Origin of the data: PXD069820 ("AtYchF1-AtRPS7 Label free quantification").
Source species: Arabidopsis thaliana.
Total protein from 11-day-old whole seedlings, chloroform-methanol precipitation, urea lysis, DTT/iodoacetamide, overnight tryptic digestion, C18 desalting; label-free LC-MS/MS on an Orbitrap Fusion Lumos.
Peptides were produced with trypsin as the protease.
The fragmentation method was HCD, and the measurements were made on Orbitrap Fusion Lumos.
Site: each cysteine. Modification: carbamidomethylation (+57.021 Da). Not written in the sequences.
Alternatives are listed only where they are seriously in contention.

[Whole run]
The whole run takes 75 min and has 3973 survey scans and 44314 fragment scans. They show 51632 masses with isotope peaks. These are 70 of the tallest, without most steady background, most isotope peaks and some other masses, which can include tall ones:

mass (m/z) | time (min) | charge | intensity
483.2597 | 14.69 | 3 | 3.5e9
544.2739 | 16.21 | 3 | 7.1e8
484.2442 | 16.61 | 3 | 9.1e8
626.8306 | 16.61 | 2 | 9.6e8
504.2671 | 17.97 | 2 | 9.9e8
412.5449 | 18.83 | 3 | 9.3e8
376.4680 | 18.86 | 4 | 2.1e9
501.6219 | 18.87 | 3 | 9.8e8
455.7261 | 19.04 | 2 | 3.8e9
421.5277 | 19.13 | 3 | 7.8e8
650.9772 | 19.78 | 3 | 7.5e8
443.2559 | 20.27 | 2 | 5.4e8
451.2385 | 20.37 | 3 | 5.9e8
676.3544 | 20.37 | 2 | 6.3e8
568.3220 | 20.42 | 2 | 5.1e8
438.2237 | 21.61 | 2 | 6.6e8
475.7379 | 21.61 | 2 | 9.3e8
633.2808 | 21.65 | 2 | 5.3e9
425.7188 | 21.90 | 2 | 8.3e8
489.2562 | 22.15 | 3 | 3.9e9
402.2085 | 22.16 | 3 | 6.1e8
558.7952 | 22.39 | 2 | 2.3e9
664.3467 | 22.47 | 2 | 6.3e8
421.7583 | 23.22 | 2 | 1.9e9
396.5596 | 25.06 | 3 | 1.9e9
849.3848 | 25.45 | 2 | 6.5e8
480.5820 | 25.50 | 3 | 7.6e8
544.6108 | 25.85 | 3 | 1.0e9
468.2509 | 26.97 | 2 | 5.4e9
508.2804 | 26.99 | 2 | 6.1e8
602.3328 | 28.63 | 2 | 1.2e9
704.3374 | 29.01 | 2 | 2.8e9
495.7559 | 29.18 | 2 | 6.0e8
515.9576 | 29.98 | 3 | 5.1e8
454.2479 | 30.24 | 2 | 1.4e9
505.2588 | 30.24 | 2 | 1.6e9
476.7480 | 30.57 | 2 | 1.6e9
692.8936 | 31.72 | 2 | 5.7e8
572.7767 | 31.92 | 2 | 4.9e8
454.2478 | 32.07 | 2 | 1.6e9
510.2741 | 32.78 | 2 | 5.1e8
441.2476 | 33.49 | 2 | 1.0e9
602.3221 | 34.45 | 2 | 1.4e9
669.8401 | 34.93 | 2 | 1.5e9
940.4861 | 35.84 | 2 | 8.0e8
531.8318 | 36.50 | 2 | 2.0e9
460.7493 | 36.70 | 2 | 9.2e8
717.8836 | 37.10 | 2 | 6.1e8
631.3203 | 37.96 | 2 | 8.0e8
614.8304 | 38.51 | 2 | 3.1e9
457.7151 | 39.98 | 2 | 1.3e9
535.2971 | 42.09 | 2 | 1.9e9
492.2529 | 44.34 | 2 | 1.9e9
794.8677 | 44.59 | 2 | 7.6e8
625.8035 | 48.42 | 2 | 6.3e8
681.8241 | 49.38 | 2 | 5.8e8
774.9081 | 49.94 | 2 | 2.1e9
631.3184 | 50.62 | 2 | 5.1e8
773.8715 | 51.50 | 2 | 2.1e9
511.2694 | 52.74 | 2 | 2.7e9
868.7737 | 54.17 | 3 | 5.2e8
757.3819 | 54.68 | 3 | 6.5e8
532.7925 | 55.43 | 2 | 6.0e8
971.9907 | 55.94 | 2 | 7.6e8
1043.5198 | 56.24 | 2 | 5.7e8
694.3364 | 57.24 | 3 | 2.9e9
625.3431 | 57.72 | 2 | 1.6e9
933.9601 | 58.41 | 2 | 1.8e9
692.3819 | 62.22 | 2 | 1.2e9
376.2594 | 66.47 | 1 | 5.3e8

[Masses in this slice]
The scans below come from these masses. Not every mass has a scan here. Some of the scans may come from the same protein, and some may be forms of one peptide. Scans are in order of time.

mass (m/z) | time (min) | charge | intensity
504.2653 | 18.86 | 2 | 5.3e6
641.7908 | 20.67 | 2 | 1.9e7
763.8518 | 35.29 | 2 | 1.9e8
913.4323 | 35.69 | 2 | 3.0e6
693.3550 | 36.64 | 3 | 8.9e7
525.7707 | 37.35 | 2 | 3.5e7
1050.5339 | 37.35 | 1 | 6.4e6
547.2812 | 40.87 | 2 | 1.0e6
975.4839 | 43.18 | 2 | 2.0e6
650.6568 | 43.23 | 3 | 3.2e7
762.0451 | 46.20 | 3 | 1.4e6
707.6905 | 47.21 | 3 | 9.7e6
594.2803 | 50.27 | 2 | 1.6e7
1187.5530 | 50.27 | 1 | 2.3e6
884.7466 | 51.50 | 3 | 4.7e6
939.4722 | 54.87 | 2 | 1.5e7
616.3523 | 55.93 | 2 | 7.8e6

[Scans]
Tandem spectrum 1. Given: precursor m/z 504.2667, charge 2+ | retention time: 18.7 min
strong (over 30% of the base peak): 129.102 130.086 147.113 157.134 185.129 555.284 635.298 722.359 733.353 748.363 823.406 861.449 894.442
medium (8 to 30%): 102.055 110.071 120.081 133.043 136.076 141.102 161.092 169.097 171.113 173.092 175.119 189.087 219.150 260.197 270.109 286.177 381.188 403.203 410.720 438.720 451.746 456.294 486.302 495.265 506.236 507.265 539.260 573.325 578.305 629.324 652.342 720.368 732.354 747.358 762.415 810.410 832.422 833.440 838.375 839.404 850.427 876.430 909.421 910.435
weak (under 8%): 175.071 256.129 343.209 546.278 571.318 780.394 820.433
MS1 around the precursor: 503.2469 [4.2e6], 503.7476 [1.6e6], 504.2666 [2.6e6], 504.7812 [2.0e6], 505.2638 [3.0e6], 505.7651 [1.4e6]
Annotation: 823.406: y8; 722.359: y7; 185.129: b2; 157.134: a2; 894.442: y9; 120.081: immonium F; 438.720: y9-H2O^2+; 175.119: y1; 578.305: y5; 403.203: y8-H2O^2+; 507.265: y4; 495.265: p-H2O^2+; 286.177: b3; 876.430: y9-H2O
Best candidate: LATSGANFAR
Posterior probability: 0.99
From: Photosystem I reaction center subunit N, chloroplastic (PSAN, P49107)

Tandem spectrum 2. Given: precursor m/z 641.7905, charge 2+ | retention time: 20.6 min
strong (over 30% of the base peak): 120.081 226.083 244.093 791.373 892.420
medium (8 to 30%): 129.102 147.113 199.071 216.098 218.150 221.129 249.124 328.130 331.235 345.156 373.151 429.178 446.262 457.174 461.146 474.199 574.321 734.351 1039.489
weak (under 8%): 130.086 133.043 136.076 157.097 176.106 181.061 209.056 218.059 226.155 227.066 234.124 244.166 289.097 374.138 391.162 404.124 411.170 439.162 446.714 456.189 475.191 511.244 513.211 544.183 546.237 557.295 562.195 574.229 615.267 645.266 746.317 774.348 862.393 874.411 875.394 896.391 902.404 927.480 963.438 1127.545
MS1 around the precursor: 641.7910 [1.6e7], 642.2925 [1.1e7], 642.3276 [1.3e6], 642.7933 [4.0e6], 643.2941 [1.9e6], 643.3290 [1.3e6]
Annotation: 791.373: y7; 892.420: y8; 120.081: immonium F; 244.093: b2; 226.083: b2-H2O; 1039.489: y9; 734.351: y6; 218.150: y2; 147.113: y1; 331.235: y3; 446.262: y4; 129.102: y1-H2O; 373.151: b3-H2O; 574.321: y5; 474.199: b4-H2O; 221.129: internal-FT-CO; 461.146: internal-GCQD; 249.124: internal-FT; 216.098: a2; 391.162: b3; 130.086: y1-NH3; 404.124: internal-CQD; 227.066: b2-NH3; 557.295: y5-NH3; 218.059: internal-GC; 133.043: immonium C(cam); 511.244: y9-H2O^2+; 446.714: y8^2+; 875.394: y8-NH3; 874.411: y8-H2O; 374.138: b3-NH3; 289.097: internal-CQ; 774.348: y7-NH3
Best candidate: ENFTGCQDLAK
Posterior probability: 0.99
From: Photosystem I reaction center subunit N, chloroplastic (PSAN, P49107)

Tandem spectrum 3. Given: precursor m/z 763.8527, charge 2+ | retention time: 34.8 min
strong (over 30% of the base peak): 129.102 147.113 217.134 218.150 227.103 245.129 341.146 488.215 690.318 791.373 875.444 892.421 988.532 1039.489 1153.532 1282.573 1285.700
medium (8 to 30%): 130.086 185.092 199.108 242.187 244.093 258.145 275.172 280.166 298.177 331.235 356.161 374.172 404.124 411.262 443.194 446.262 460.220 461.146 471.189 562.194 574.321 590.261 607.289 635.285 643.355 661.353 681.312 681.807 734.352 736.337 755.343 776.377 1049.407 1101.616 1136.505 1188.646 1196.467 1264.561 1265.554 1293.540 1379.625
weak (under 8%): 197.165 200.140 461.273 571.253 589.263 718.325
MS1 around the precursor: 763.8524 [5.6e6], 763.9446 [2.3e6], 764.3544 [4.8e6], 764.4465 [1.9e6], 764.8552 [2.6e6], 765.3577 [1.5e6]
Relative to scan 2, this peptide measures about 244.12 Da heavier. The peaks in common include that scan's y2, y3, y4, y5, y6, y7, y8 and y9. Moved by the same mass: scan 2's b2 to 488.215 (b4 here), b3 to 635.285 (b5 here).
Annotation: 892.421: y8; 129.102: y1-H2O; 791.373: y7; 1153.532: y10; 690.318: y12^2+; 1282.573: y11; 217.134: a2; 227.103: internal-PE; 1039.489: y9; 341.146: internal-PEN; 147.113: y1; 245.129: b2; 218.150: y2; 488.215: b4; 199.108: internal-PE-CO; 331.235: y3; 1196.467: b10; 681.807: y12-NH3^2+; 374.172: b3; 446.262: y4; 460.220: a4; 607.289: a5; 130.086: y1-NH3; 471.189: b4-NH3; 244.093: internal-EN; 734.352: y6; 1265.554: y11-NH3; 635.285: b5; 1264.561: y11-H2O; 461.146: internal-GCQD; 755.343: p-NH3^2+; 681.312: y12-H2O^2+; 574.321: y5; 1136.505: y10-NH3; 1379.625: y12; 404.124: internal-CQD; 736.337: b6; 356.161: b3-H2O; 200.140: y2-H2O; 589.263: internal-PENFT; 718.325: b6-H2O
Best candidate: FPENFTGCQDLAK
Posterior probability: 0.99
From: Photosystem I reaction center subunit N, chloroplastic (PSAN, P49107)
Likely co-fragmented peptide: KLPSILVDEASVQK/2 at m/z 763.94, with 242.187: b2; 275.172: y2; 461.273: y4; 661.353: y6; 776.377: y7; 875.444: y8; 988.532: y9; 1101.616: y10; 1188.646: y11; 1285.700: y12

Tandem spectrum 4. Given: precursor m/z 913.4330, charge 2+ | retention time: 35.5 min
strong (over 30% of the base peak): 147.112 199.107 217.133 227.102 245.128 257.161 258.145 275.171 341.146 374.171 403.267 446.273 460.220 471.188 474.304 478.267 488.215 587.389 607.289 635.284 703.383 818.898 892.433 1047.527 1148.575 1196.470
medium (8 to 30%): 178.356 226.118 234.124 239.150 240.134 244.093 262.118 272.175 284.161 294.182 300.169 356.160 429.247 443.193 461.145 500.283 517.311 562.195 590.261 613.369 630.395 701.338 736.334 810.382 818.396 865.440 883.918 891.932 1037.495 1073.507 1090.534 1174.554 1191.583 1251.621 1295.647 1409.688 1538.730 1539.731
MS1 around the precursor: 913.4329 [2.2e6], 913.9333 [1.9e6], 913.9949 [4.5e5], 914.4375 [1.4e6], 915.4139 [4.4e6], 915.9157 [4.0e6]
Compared with scan 3, this peptide measures about 299.16 Da heavier. Shared peaks include that scan's b2, b3, b4, b5, b6, b10 and y1. Moved by the same mass: scan 3's y2 to 517.311 (y4 here), y3 to 630.395 (y5 here), y7 to 1090.534 (y9 here), y8 to 1191.583 (y10 here).
Annotation: 341.146: internal-PEN; 217.133: a2; 258.145: y2-NH3; 488.215: b4; 245.128: b2; 275.171: y2; 257.161: y2-H2O; 607.289: a5; 374.171: b3; 460.220: a4; 446.273: y3; 471.188: b4-NH3; 1196.470: b10; 147.112: y1; 635.284: b5; 1073.507: y9-NH3; 517.311: y4; 1174.554: y10-NH3; 1191.583: y10; 429.247: y3-NH3; 1090.534: y9; 630.395: y5; 500.283: y4-NH3; 356.160: b3-H2O; 736.334: b6; 613.369: y5-NH3; 461.145: internal-GCQD
Best candidate: FPENFTGCQDLAK(+43.01)QK
Posterior probability: 0.90
From: Photosystem I reaction center subunit N, chloroplastic (PSAN, P49107)

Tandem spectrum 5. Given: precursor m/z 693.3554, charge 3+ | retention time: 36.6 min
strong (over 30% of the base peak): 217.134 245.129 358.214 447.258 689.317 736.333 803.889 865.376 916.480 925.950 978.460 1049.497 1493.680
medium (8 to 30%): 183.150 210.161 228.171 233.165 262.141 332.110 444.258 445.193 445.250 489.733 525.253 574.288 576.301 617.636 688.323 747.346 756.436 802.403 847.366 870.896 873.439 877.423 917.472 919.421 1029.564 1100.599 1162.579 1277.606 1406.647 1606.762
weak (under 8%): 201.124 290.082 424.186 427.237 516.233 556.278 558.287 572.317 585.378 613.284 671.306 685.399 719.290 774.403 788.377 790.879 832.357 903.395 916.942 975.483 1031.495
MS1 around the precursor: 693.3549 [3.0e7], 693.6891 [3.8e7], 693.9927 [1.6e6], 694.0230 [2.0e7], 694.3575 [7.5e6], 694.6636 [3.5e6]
Annotation: 245.129: internal-PF; 925.950: y16^2+; 1049.497: y9; 865.376: y7; 978.460: y8; 689.317: internal-PFISED; 217.134: internal-PF-CO; 1493.680: y13; 736.333: y6; 916.480: b8; 803.889: y14^2+; 358.214: internal-PFI; 447.258: y4; 747.346: y13^2+; 617.636: y16^3+; 228.171: b2; 1277.606: y11; 877.423: y15^2+; 1162.579: y10; 1606.762: y14; 847.366: y7-H2O; 1100.599: b10; 1406.647: y12; 576.301: y5; 332.110: internal-SED; 262.141: y2; 445.193: internal-ISED; 1029.564: b9; 210.161: b2-H2O; 489.733: y8^2+; 574.288: internal-PFISE; 525.253: y9^2+; 916.942: y16-H2O^2+; 424.186: y7-H2O^2+; 558.287: y5-H2O; 201.124: internal-IS; 975.483: y17^2+; 290.082: internal-EC; 1031.495: y9-H2O; 585.378: b5
Best candidate: KVPFISEDIALECEGKDK
Posterior probability: 0.99
From: Photosystem I reaction center subunit N, chloroplastic (PSAN, P49107)

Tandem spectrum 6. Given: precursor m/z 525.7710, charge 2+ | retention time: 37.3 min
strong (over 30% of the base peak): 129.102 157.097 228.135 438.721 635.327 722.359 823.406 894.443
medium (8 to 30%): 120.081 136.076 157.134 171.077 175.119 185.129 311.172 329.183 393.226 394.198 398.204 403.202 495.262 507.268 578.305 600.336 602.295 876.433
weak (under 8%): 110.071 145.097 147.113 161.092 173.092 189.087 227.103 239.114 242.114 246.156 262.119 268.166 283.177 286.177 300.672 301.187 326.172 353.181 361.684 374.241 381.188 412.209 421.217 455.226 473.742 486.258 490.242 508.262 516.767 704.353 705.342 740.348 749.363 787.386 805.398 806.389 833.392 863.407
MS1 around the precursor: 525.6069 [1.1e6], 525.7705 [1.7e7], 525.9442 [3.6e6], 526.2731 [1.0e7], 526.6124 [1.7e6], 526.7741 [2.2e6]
Against scan 1, the neutral mass is about 43.01 Da heavier. Recurring here: scan 1's y1, y4, y5, y7, y8 and y9. Moved by the same mass: that scan's b2 to 228.135, b3 to 329.183.
Annotation: 722.359: y7; 635.327: y6; 823.406: y8; 157.097: b1; 894.443: y9; 129.102: a1; 228.135: b2; 438.721: y9-H2O^2+; 578.305: y5; 120.081: immonium F; 507.268: y4; 311.172: b3-H2O; 403.202: y8-H2O^2+; 175.119: y1; 398.204: b4-H2O; 329.183: b3; 393.226: y3; 171.077: internal-TS-H2O; 189.087: internal-TS; 246.156: y2; 173.092: internal-AT; 161.092: internal-TS-CO; 704.353: y7-H2O; 412.209: y8^2+; 301.187: a3; 145.097: internal-AT-CO; 361.684: y7^2+; 455.226: b5-H2O; 516.767: p-H2O^2+; 262.119: internal-NF; 490.242: y4-NH3
Best candidate: (+43.01)-LATSGANFAR
Posterior probability: 0.85
From: Photosystem I reaction center subunit N, chloroplastic (PSAN, P49107)

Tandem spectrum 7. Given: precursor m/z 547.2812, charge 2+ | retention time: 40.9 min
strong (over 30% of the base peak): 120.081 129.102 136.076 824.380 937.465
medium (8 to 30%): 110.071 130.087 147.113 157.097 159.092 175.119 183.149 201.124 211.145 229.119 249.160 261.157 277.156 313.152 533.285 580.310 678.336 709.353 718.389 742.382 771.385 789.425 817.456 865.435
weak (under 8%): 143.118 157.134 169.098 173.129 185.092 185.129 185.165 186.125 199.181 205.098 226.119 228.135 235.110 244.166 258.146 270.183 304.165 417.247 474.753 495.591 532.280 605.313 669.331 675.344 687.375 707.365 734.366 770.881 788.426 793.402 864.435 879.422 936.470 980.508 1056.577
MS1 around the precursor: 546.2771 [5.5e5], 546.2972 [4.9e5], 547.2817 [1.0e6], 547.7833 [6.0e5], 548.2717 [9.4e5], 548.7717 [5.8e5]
Annotation: 129.102: a2; 824.380: y6; 937.465: y7; 136.076: immonium Y; 709.353: y5; 157.097: b2; 249.160: internal-YL-CO; 175.119: y1; 580.310: y4; 229.119: internal-ID; 201.124: internal-ID-CO; 277.156: internal-YL; 304.165: y2; 417.247: y3; 270.183: b3
Best candidate: GVIDEYLER
Posterior probability: 0.99
From: Photosystem I reaction center subunit N, chloroplastic (PSAN, P49107)

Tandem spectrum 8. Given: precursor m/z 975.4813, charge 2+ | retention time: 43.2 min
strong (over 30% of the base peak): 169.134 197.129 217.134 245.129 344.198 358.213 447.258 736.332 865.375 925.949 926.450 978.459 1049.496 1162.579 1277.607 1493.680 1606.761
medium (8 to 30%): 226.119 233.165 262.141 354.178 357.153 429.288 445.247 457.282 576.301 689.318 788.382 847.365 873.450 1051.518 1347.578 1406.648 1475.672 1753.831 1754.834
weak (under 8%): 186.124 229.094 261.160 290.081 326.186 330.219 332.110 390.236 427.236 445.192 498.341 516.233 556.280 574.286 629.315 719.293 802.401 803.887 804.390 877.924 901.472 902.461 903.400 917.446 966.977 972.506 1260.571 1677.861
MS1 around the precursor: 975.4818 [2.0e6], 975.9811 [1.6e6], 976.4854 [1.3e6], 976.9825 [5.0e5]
Against scan 5, the neutral mass is about 128.10 Da lighter. Recurring here: scan 5's y9, y10, y11, y12, y13, y14, y14^2+ and y16^2+. Moved by the same mass: scan 5's b5 to 457.282 (b4 here), b8 to 788.382 (b7 here), b9 to 901.472 (b8 here), b10 to 972.506 (b9 here).
Annotation: 1493.680: y13; 245.129: internal-PF; 344.198: b3; 1049.496: y9; 197.129: b2; 926.450: y16^2+ isotope; 736.332: y6; 217.134: internal-PF-CO; 358.213: internal-PFI; 978.459: y8; 865.375: y7; 1277.607: y11; 925.949: y16^2+; 169.134: a2; 1162.579: y10; 1606.761: y14; 447.258: y4; 1754.834: y15 isotope; 1406.648: y12; 788.382: b7; 689.318: internal-PFISED; 429.288: a4; 1753.831: y15; 457.282: b4; 576.301: y5; 233.165: internal-FI-CO; 262.141: y2; 847.365: y7-H2O; 1475.672: y13-H2O; 445.247: internal-PFIS; 332.110: internal-SED; 972.506: b9; 804.390: y14^2+ isotope; 186.124: internal-GK; 966.977: p-NH3^2+; 445.192: internal-ISED; 901.472: b8; 574.286: internal-PFISE; 326.186: b3-H2O; 390.236: y3; 803.887: y14^2+; 290.081: internal-EC; 1260.571: y11-NH3; 261.160: internal-FI
Best candidate: VPFISEDIALECEGKDK
Posterior probability: 0.99
From: Photosystem I reaction center subunit N, chloroplastic (PSAN, P49107)

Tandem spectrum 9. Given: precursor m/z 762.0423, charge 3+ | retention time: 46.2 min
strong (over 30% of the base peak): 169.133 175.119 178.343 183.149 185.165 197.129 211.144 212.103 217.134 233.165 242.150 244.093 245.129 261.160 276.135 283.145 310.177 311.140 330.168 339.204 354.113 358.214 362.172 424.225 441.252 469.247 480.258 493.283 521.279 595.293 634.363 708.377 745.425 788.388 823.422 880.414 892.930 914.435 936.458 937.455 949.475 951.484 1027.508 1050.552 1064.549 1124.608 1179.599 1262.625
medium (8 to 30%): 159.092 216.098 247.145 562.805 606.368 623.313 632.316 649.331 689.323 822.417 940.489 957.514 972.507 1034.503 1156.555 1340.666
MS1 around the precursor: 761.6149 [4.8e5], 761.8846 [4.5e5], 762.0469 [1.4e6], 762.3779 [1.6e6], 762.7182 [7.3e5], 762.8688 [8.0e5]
Annotation: 197.129: b2; 914.435: y15^2+; 310.177: y2; 169.133: a2; 788.388: b7; 972.507: b9
Best candidate: VPFISEDIALECEGKDK(+43.01)YK
Posterior probability: 0.25
Could also be: VPFISEDIALECEGK(+43.01)DKYK - 0.10
From: Photosystem I reaction center subunit N, chloroplastic (PSAN, P49107), if the peptide is right

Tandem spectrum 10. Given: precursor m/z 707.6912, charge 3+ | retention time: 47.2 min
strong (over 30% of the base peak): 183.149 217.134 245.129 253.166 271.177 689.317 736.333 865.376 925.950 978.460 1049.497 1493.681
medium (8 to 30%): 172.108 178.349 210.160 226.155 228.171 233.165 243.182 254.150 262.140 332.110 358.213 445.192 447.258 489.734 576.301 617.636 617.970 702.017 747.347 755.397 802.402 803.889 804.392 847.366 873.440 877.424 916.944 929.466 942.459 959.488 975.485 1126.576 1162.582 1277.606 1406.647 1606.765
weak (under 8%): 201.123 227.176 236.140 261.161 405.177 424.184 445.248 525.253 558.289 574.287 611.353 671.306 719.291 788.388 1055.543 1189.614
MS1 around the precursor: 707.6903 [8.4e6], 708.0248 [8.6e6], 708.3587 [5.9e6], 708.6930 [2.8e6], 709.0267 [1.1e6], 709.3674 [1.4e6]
Compared with scan 5, this peptide measures about 43.01 Da heavier. The peaks in common include that scan's y13, y13^2+, y14, y14^2+, y15^2+, y16^2+, y16^3+ and y17^2+. Moved by the same mass: scan 5's b2 to 271.177, b8 to 959.488.
Annotation: 925.950: y16^2+; 245.129: internal-PF; 1049.497: y9; 271.177: b2; 865.376: y7; 978.460: y8; 1493.681: y13; 736.333: y6; 217.134: internal-PF-CO; 689.317: internal-PFISED; 253.166: b2-H2O; 358.213: b6^2+; 243.182: a2; 942.459: b8-NH3; 447.258: y4; 804.392: y14^2+ isotope; 254.150: b2-NH3; 172.108: b1; 1277.606: y11; 803.889: y14^2+; 1162.582: y10; 1606.765: y14; 747.347: y13^2+; 959.488: b8; 877.424: y15^2+; 847.366: y7-H2O; 617.970: y16^3+ isotope; 262.140: y2; 576.301: y5; 1406.647: y12; 702.017: p-NH3^3+; 975.485: y17^2+; 233.165: internal-FI-CO; 617.636: y16^3+; 332.110: internal-SED; 1126.576: b10-NH3; 916.944: y16-H2O^2+; 489.734: y8^2+; 445.192: internal-ISED; 1055.543: b9-NH3; 445.248: internal-PFIS; 201.123: internal-IS; 261.161: internal-FI; 574.287: internal-PFISE; 558.289: y5-H2O; 525.253: y9^2+; 424.184: y7-H2O^2+; 611.353: b5-NH3
Best candidate: (+43.01)-KVPFISEDIALECEGKDK
Posterior probability: 0.90
From: Photosystem I reaction center subunit N, chloroplastic (PSAN, P49107)

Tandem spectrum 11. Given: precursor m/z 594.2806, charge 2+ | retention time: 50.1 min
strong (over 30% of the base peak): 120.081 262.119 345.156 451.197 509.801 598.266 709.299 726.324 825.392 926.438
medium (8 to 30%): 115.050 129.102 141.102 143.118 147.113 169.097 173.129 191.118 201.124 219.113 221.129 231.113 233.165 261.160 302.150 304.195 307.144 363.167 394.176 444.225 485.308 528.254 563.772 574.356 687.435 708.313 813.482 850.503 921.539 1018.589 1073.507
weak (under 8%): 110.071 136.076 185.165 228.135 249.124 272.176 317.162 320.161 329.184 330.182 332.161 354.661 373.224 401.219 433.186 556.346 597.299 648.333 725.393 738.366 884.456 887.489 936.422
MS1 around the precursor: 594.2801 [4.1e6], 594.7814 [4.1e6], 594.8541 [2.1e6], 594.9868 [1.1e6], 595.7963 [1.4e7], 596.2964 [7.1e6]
Annotation: 120.081: immonium F; 345.156: b3-H2O; 726.324: y6; 598.266: y5; 926.438: y8; 825.392: y7; 709.299: y6-NH3; 451.197: y4; 262.119: b2; 444.225: b4-H2O; 708.313: y6-H2O; 363.167: b3; 307.144: y2; 1073.507: y9; 394.176: y3; 173.129: internal-TV-CO; 201.124: internal-TV; 129.102: y1-H2O; 115.050: b1; 147.113: y1; 231.113: internal-FT-H2O; 221.129: internal-FT-CO; 528.254: y9-H2O^2+; 228.135: internal-VQ; 249.124: internal-FT; 329.184: internal-TVQ; 354.661: y6-H2O^2+; 433.186: y4-H2O
Best candidate: (+43.01)-AFTVQFGSCK
Posterior probability: 0.90
From: Photosystem I reaction center subunit N, chloroplastic (PSAN, P49107)

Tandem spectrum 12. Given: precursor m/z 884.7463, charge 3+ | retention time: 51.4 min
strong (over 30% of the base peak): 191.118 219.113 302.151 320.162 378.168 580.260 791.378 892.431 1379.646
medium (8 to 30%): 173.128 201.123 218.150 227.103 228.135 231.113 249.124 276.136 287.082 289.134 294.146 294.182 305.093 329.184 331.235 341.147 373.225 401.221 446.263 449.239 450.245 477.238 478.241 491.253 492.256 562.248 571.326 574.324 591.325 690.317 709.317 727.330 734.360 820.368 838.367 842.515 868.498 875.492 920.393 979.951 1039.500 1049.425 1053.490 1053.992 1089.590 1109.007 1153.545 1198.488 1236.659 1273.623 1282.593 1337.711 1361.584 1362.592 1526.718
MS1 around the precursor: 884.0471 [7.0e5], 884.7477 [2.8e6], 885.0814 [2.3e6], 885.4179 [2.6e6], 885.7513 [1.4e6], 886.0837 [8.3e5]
Relative to scan 3, the neutral mass is about 1125.53 Da heavier. The peaks in common include scan 3's y6, y7, y8, y9, y10, y11, y12 and y12^2+.
Annotation: 1379.646: y12; 302.151: b3-H2O; 320.162: b3; 191.118: a2; 219.113: b2; 892.431: y8; 791.378: y7; 401.221: b4-H2O; 1526.718: y13; 1039.500: y9; 1153.545: y10; 289.134: internal-CK; 201.123: y2-NH3; 1053.992: y18^2+ isotope; 331.235: y3; 373.225: internal-KFP; 329.184: internal-TVQ; 1362.592: y12-NH3; 218.150: y2; 1109.007: y19-NH3^2+; 228.135: internal-VQ; 305.093: internal-GSC; 276.136: internal-QF; 231.113: internal-FT-H2O; 341.147: internal-PEN; 734.360: y6; 1053.490: y18^2+; 287.082: internal-GSC-H2O; 227.103: internal-PE; 446.263: y4; 1282.593: y11; 690.317: y12^2+; 249.124: internal-FT; 574.324: y5; 979.951: y17^2+; 1273.623: b11
Best candidate: AFTVQFGSCKFPENFTGCQDLAK
Posterior probability: 0.99
From: Photosystem I reaction center subunit N, chloroplastic (PSAN, P49107)

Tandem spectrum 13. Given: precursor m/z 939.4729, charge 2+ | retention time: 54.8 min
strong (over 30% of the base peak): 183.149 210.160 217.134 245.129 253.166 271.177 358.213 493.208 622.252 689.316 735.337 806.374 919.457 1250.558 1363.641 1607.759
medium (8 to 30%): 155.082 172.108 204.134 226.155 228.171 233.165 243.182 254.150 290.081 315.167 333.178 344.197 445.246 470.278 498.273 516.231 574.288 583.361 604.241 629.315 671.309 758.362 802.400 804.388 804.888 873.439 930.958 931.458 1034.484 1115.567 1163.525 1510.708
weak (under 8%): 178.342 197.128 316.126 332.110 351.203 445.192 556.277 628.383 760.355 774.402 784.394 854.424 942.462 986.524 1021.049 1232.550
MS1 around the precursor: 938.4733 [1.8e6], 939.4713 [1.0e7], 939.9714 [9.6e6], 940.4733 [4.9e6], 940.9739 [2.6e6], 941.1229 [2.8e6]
Against scan 10, this peptide measures about 243.12 Da lighter. The peaks in common include that scan's b1 and b2. Moved by the same mass: that scan's y4 to 204.134 (y2 here), y5 to 333.178 (y3 here), y6 to 493.208 (y4 here), y7 to 622.252 (y5 here), y8 to 735.337 (y6 here).
Annotation: 245.129: internal-PF; 1250.558: y11; 1607.759: y14; 217.134: internal-PF-CO; 806.374: y7; 271.177: b2; 493.208: y4; 735.337: y6; 1363.641: y12; 622.252: y5; 253.166: b2-H2O; 358.213: internal-PFI; 689.316: internal-PFISED; 919.457: y8; 1034.484: y9; 804.888: y14^2+ isotope; 204.134: y2; 243.182: a2; 804.388: y14^2+; 172.108: b1; 1163.525: y10; 254.150: b2-NH3; 1510.708: y13; 931.458: p-NH3^2+ isotope; 333.178: y3; 315.167: y3-H2O; 604.241: y5-H2O; 930.958: p-NH3^2+; 445.246: internal-PFIS; 574.288: internal-PFISE; 498.273: b4-NH3; 290.081: internal-EC; 344.197: internal-VPF; 628.383: b5; 445.192: internal-ISED; 197.128: internal-VP; 332.110: internal-SED; 942.462: b8-NH3; 351.203: b3-NH3; 1232.550: y11-H2O
Best candidate: (+43.01)-KVPFISEDIALECEGK
Posterior probability: 0.90
From: Photosystem I reaction center subunit N, chloroplastic (PSAN, P49107)

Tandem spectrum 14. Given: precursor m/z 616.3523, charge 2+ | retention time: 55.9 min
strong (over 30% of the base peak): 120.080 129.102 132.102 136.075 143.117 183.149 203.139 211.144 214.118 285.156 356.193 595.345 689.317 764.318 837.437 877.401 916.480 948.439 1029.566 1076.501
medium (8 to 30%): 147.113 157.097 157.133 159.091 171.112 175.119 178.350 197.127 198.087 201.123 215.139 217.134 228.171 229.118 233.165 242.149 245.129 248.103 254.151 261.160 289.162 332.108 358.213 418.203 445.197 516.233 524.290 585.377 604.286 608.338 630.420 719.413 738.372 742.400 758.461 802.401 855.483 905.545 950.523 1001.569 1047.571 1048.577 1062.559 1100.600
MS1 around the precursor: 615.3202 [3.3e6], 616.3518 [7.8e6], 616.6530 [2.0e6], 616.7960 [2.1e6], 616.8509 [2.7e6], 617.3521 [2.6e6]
Compared with scan 5, the neutral mass is about 846.35 Da lighter. Recurring here: that scan's b2, b5, b8, b9 and b10. Shifted by that mass: scan 5's y8 to 132.102 (y1 here), y9 to 203.139 (y2 here).
Annotation: 916.480: b8; 203.139: y2; 120.080: immonium F; 132.102: y1; 689.317: internal-PFISED; 1029.566: b9; 211.144: b2-NH3; 358.213: internal-PFI; 332.108: internal-SED; 1100.600: b10; 228.171: b2; 585.377: b5; 742.400: y7-H2O; 1001.569: a9; 445.197: internal-ISED
Best candidate: KVPFISEDIAL
Posterior probability: 0.99
From: Photosystem I reaction center subunit N, chloroplastic (PSAN, P49107)

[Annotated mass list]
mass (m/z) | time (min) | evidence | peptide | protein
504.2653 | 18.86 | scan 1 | LATSGANFAR | PSAN
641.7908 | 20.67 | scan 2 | ENFTGCQDLAK | PSAN
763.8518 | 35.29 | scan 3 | FPENFTGCQDLAK | PSAN
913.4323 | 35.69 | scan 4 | FPENFTGCQDLAK(+43.01)QK | PSAN
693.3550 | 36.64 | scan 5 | KVPFISEDIALECEGKDK | PSAN
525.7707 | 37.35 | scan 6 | (+43.01)-LATSGANFAR | PSAN
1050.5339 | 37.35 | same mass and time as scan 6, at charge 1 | (+43.01)-LATSGANFAR | PSAN
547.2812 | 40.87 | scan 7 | GVIDEYLER | PSAN
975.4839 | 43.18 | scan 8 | VPFISEDIALECEGKDK | PSAN
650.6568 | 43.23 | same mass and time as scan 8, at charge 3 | VPFISEDIALECEGKDK | PSAN
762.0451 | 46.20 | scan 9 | VPFISEDIALECEGKDK(+43.01)YK (only a guess) | PSAN, if the peptide is right
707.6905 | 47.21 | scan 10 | (+43.01)-KVPFISEDIALECEGKDK | PSAN
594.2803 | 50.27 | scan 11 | (+43.01)-AFTVQFGSCK | PSAN
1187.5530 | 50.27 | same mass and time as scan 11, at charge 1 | (+43.01)-AFTVQFGSCK | PSAN
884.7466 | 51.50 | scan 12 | AFTVQFGSCKFPENFTGCQDLAK | PSAN
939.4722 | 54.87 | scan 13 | (+43.01)-KVPFISEDIALECEGK | PSAN
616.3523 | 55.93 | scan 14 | KVPFISEDIAL | PSAN

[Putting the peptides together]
- Scans 1, 2, 3, 4, 5, 6, 7, 8, 10, 11, 12, 13 and 14: 11 peptides of Photosystem I reaction center subunit N, chloroplastic (PSAN, P49107). These scans cover residues 87-95 and 108-160 of its 171 residues. Scan 9 may belong here too.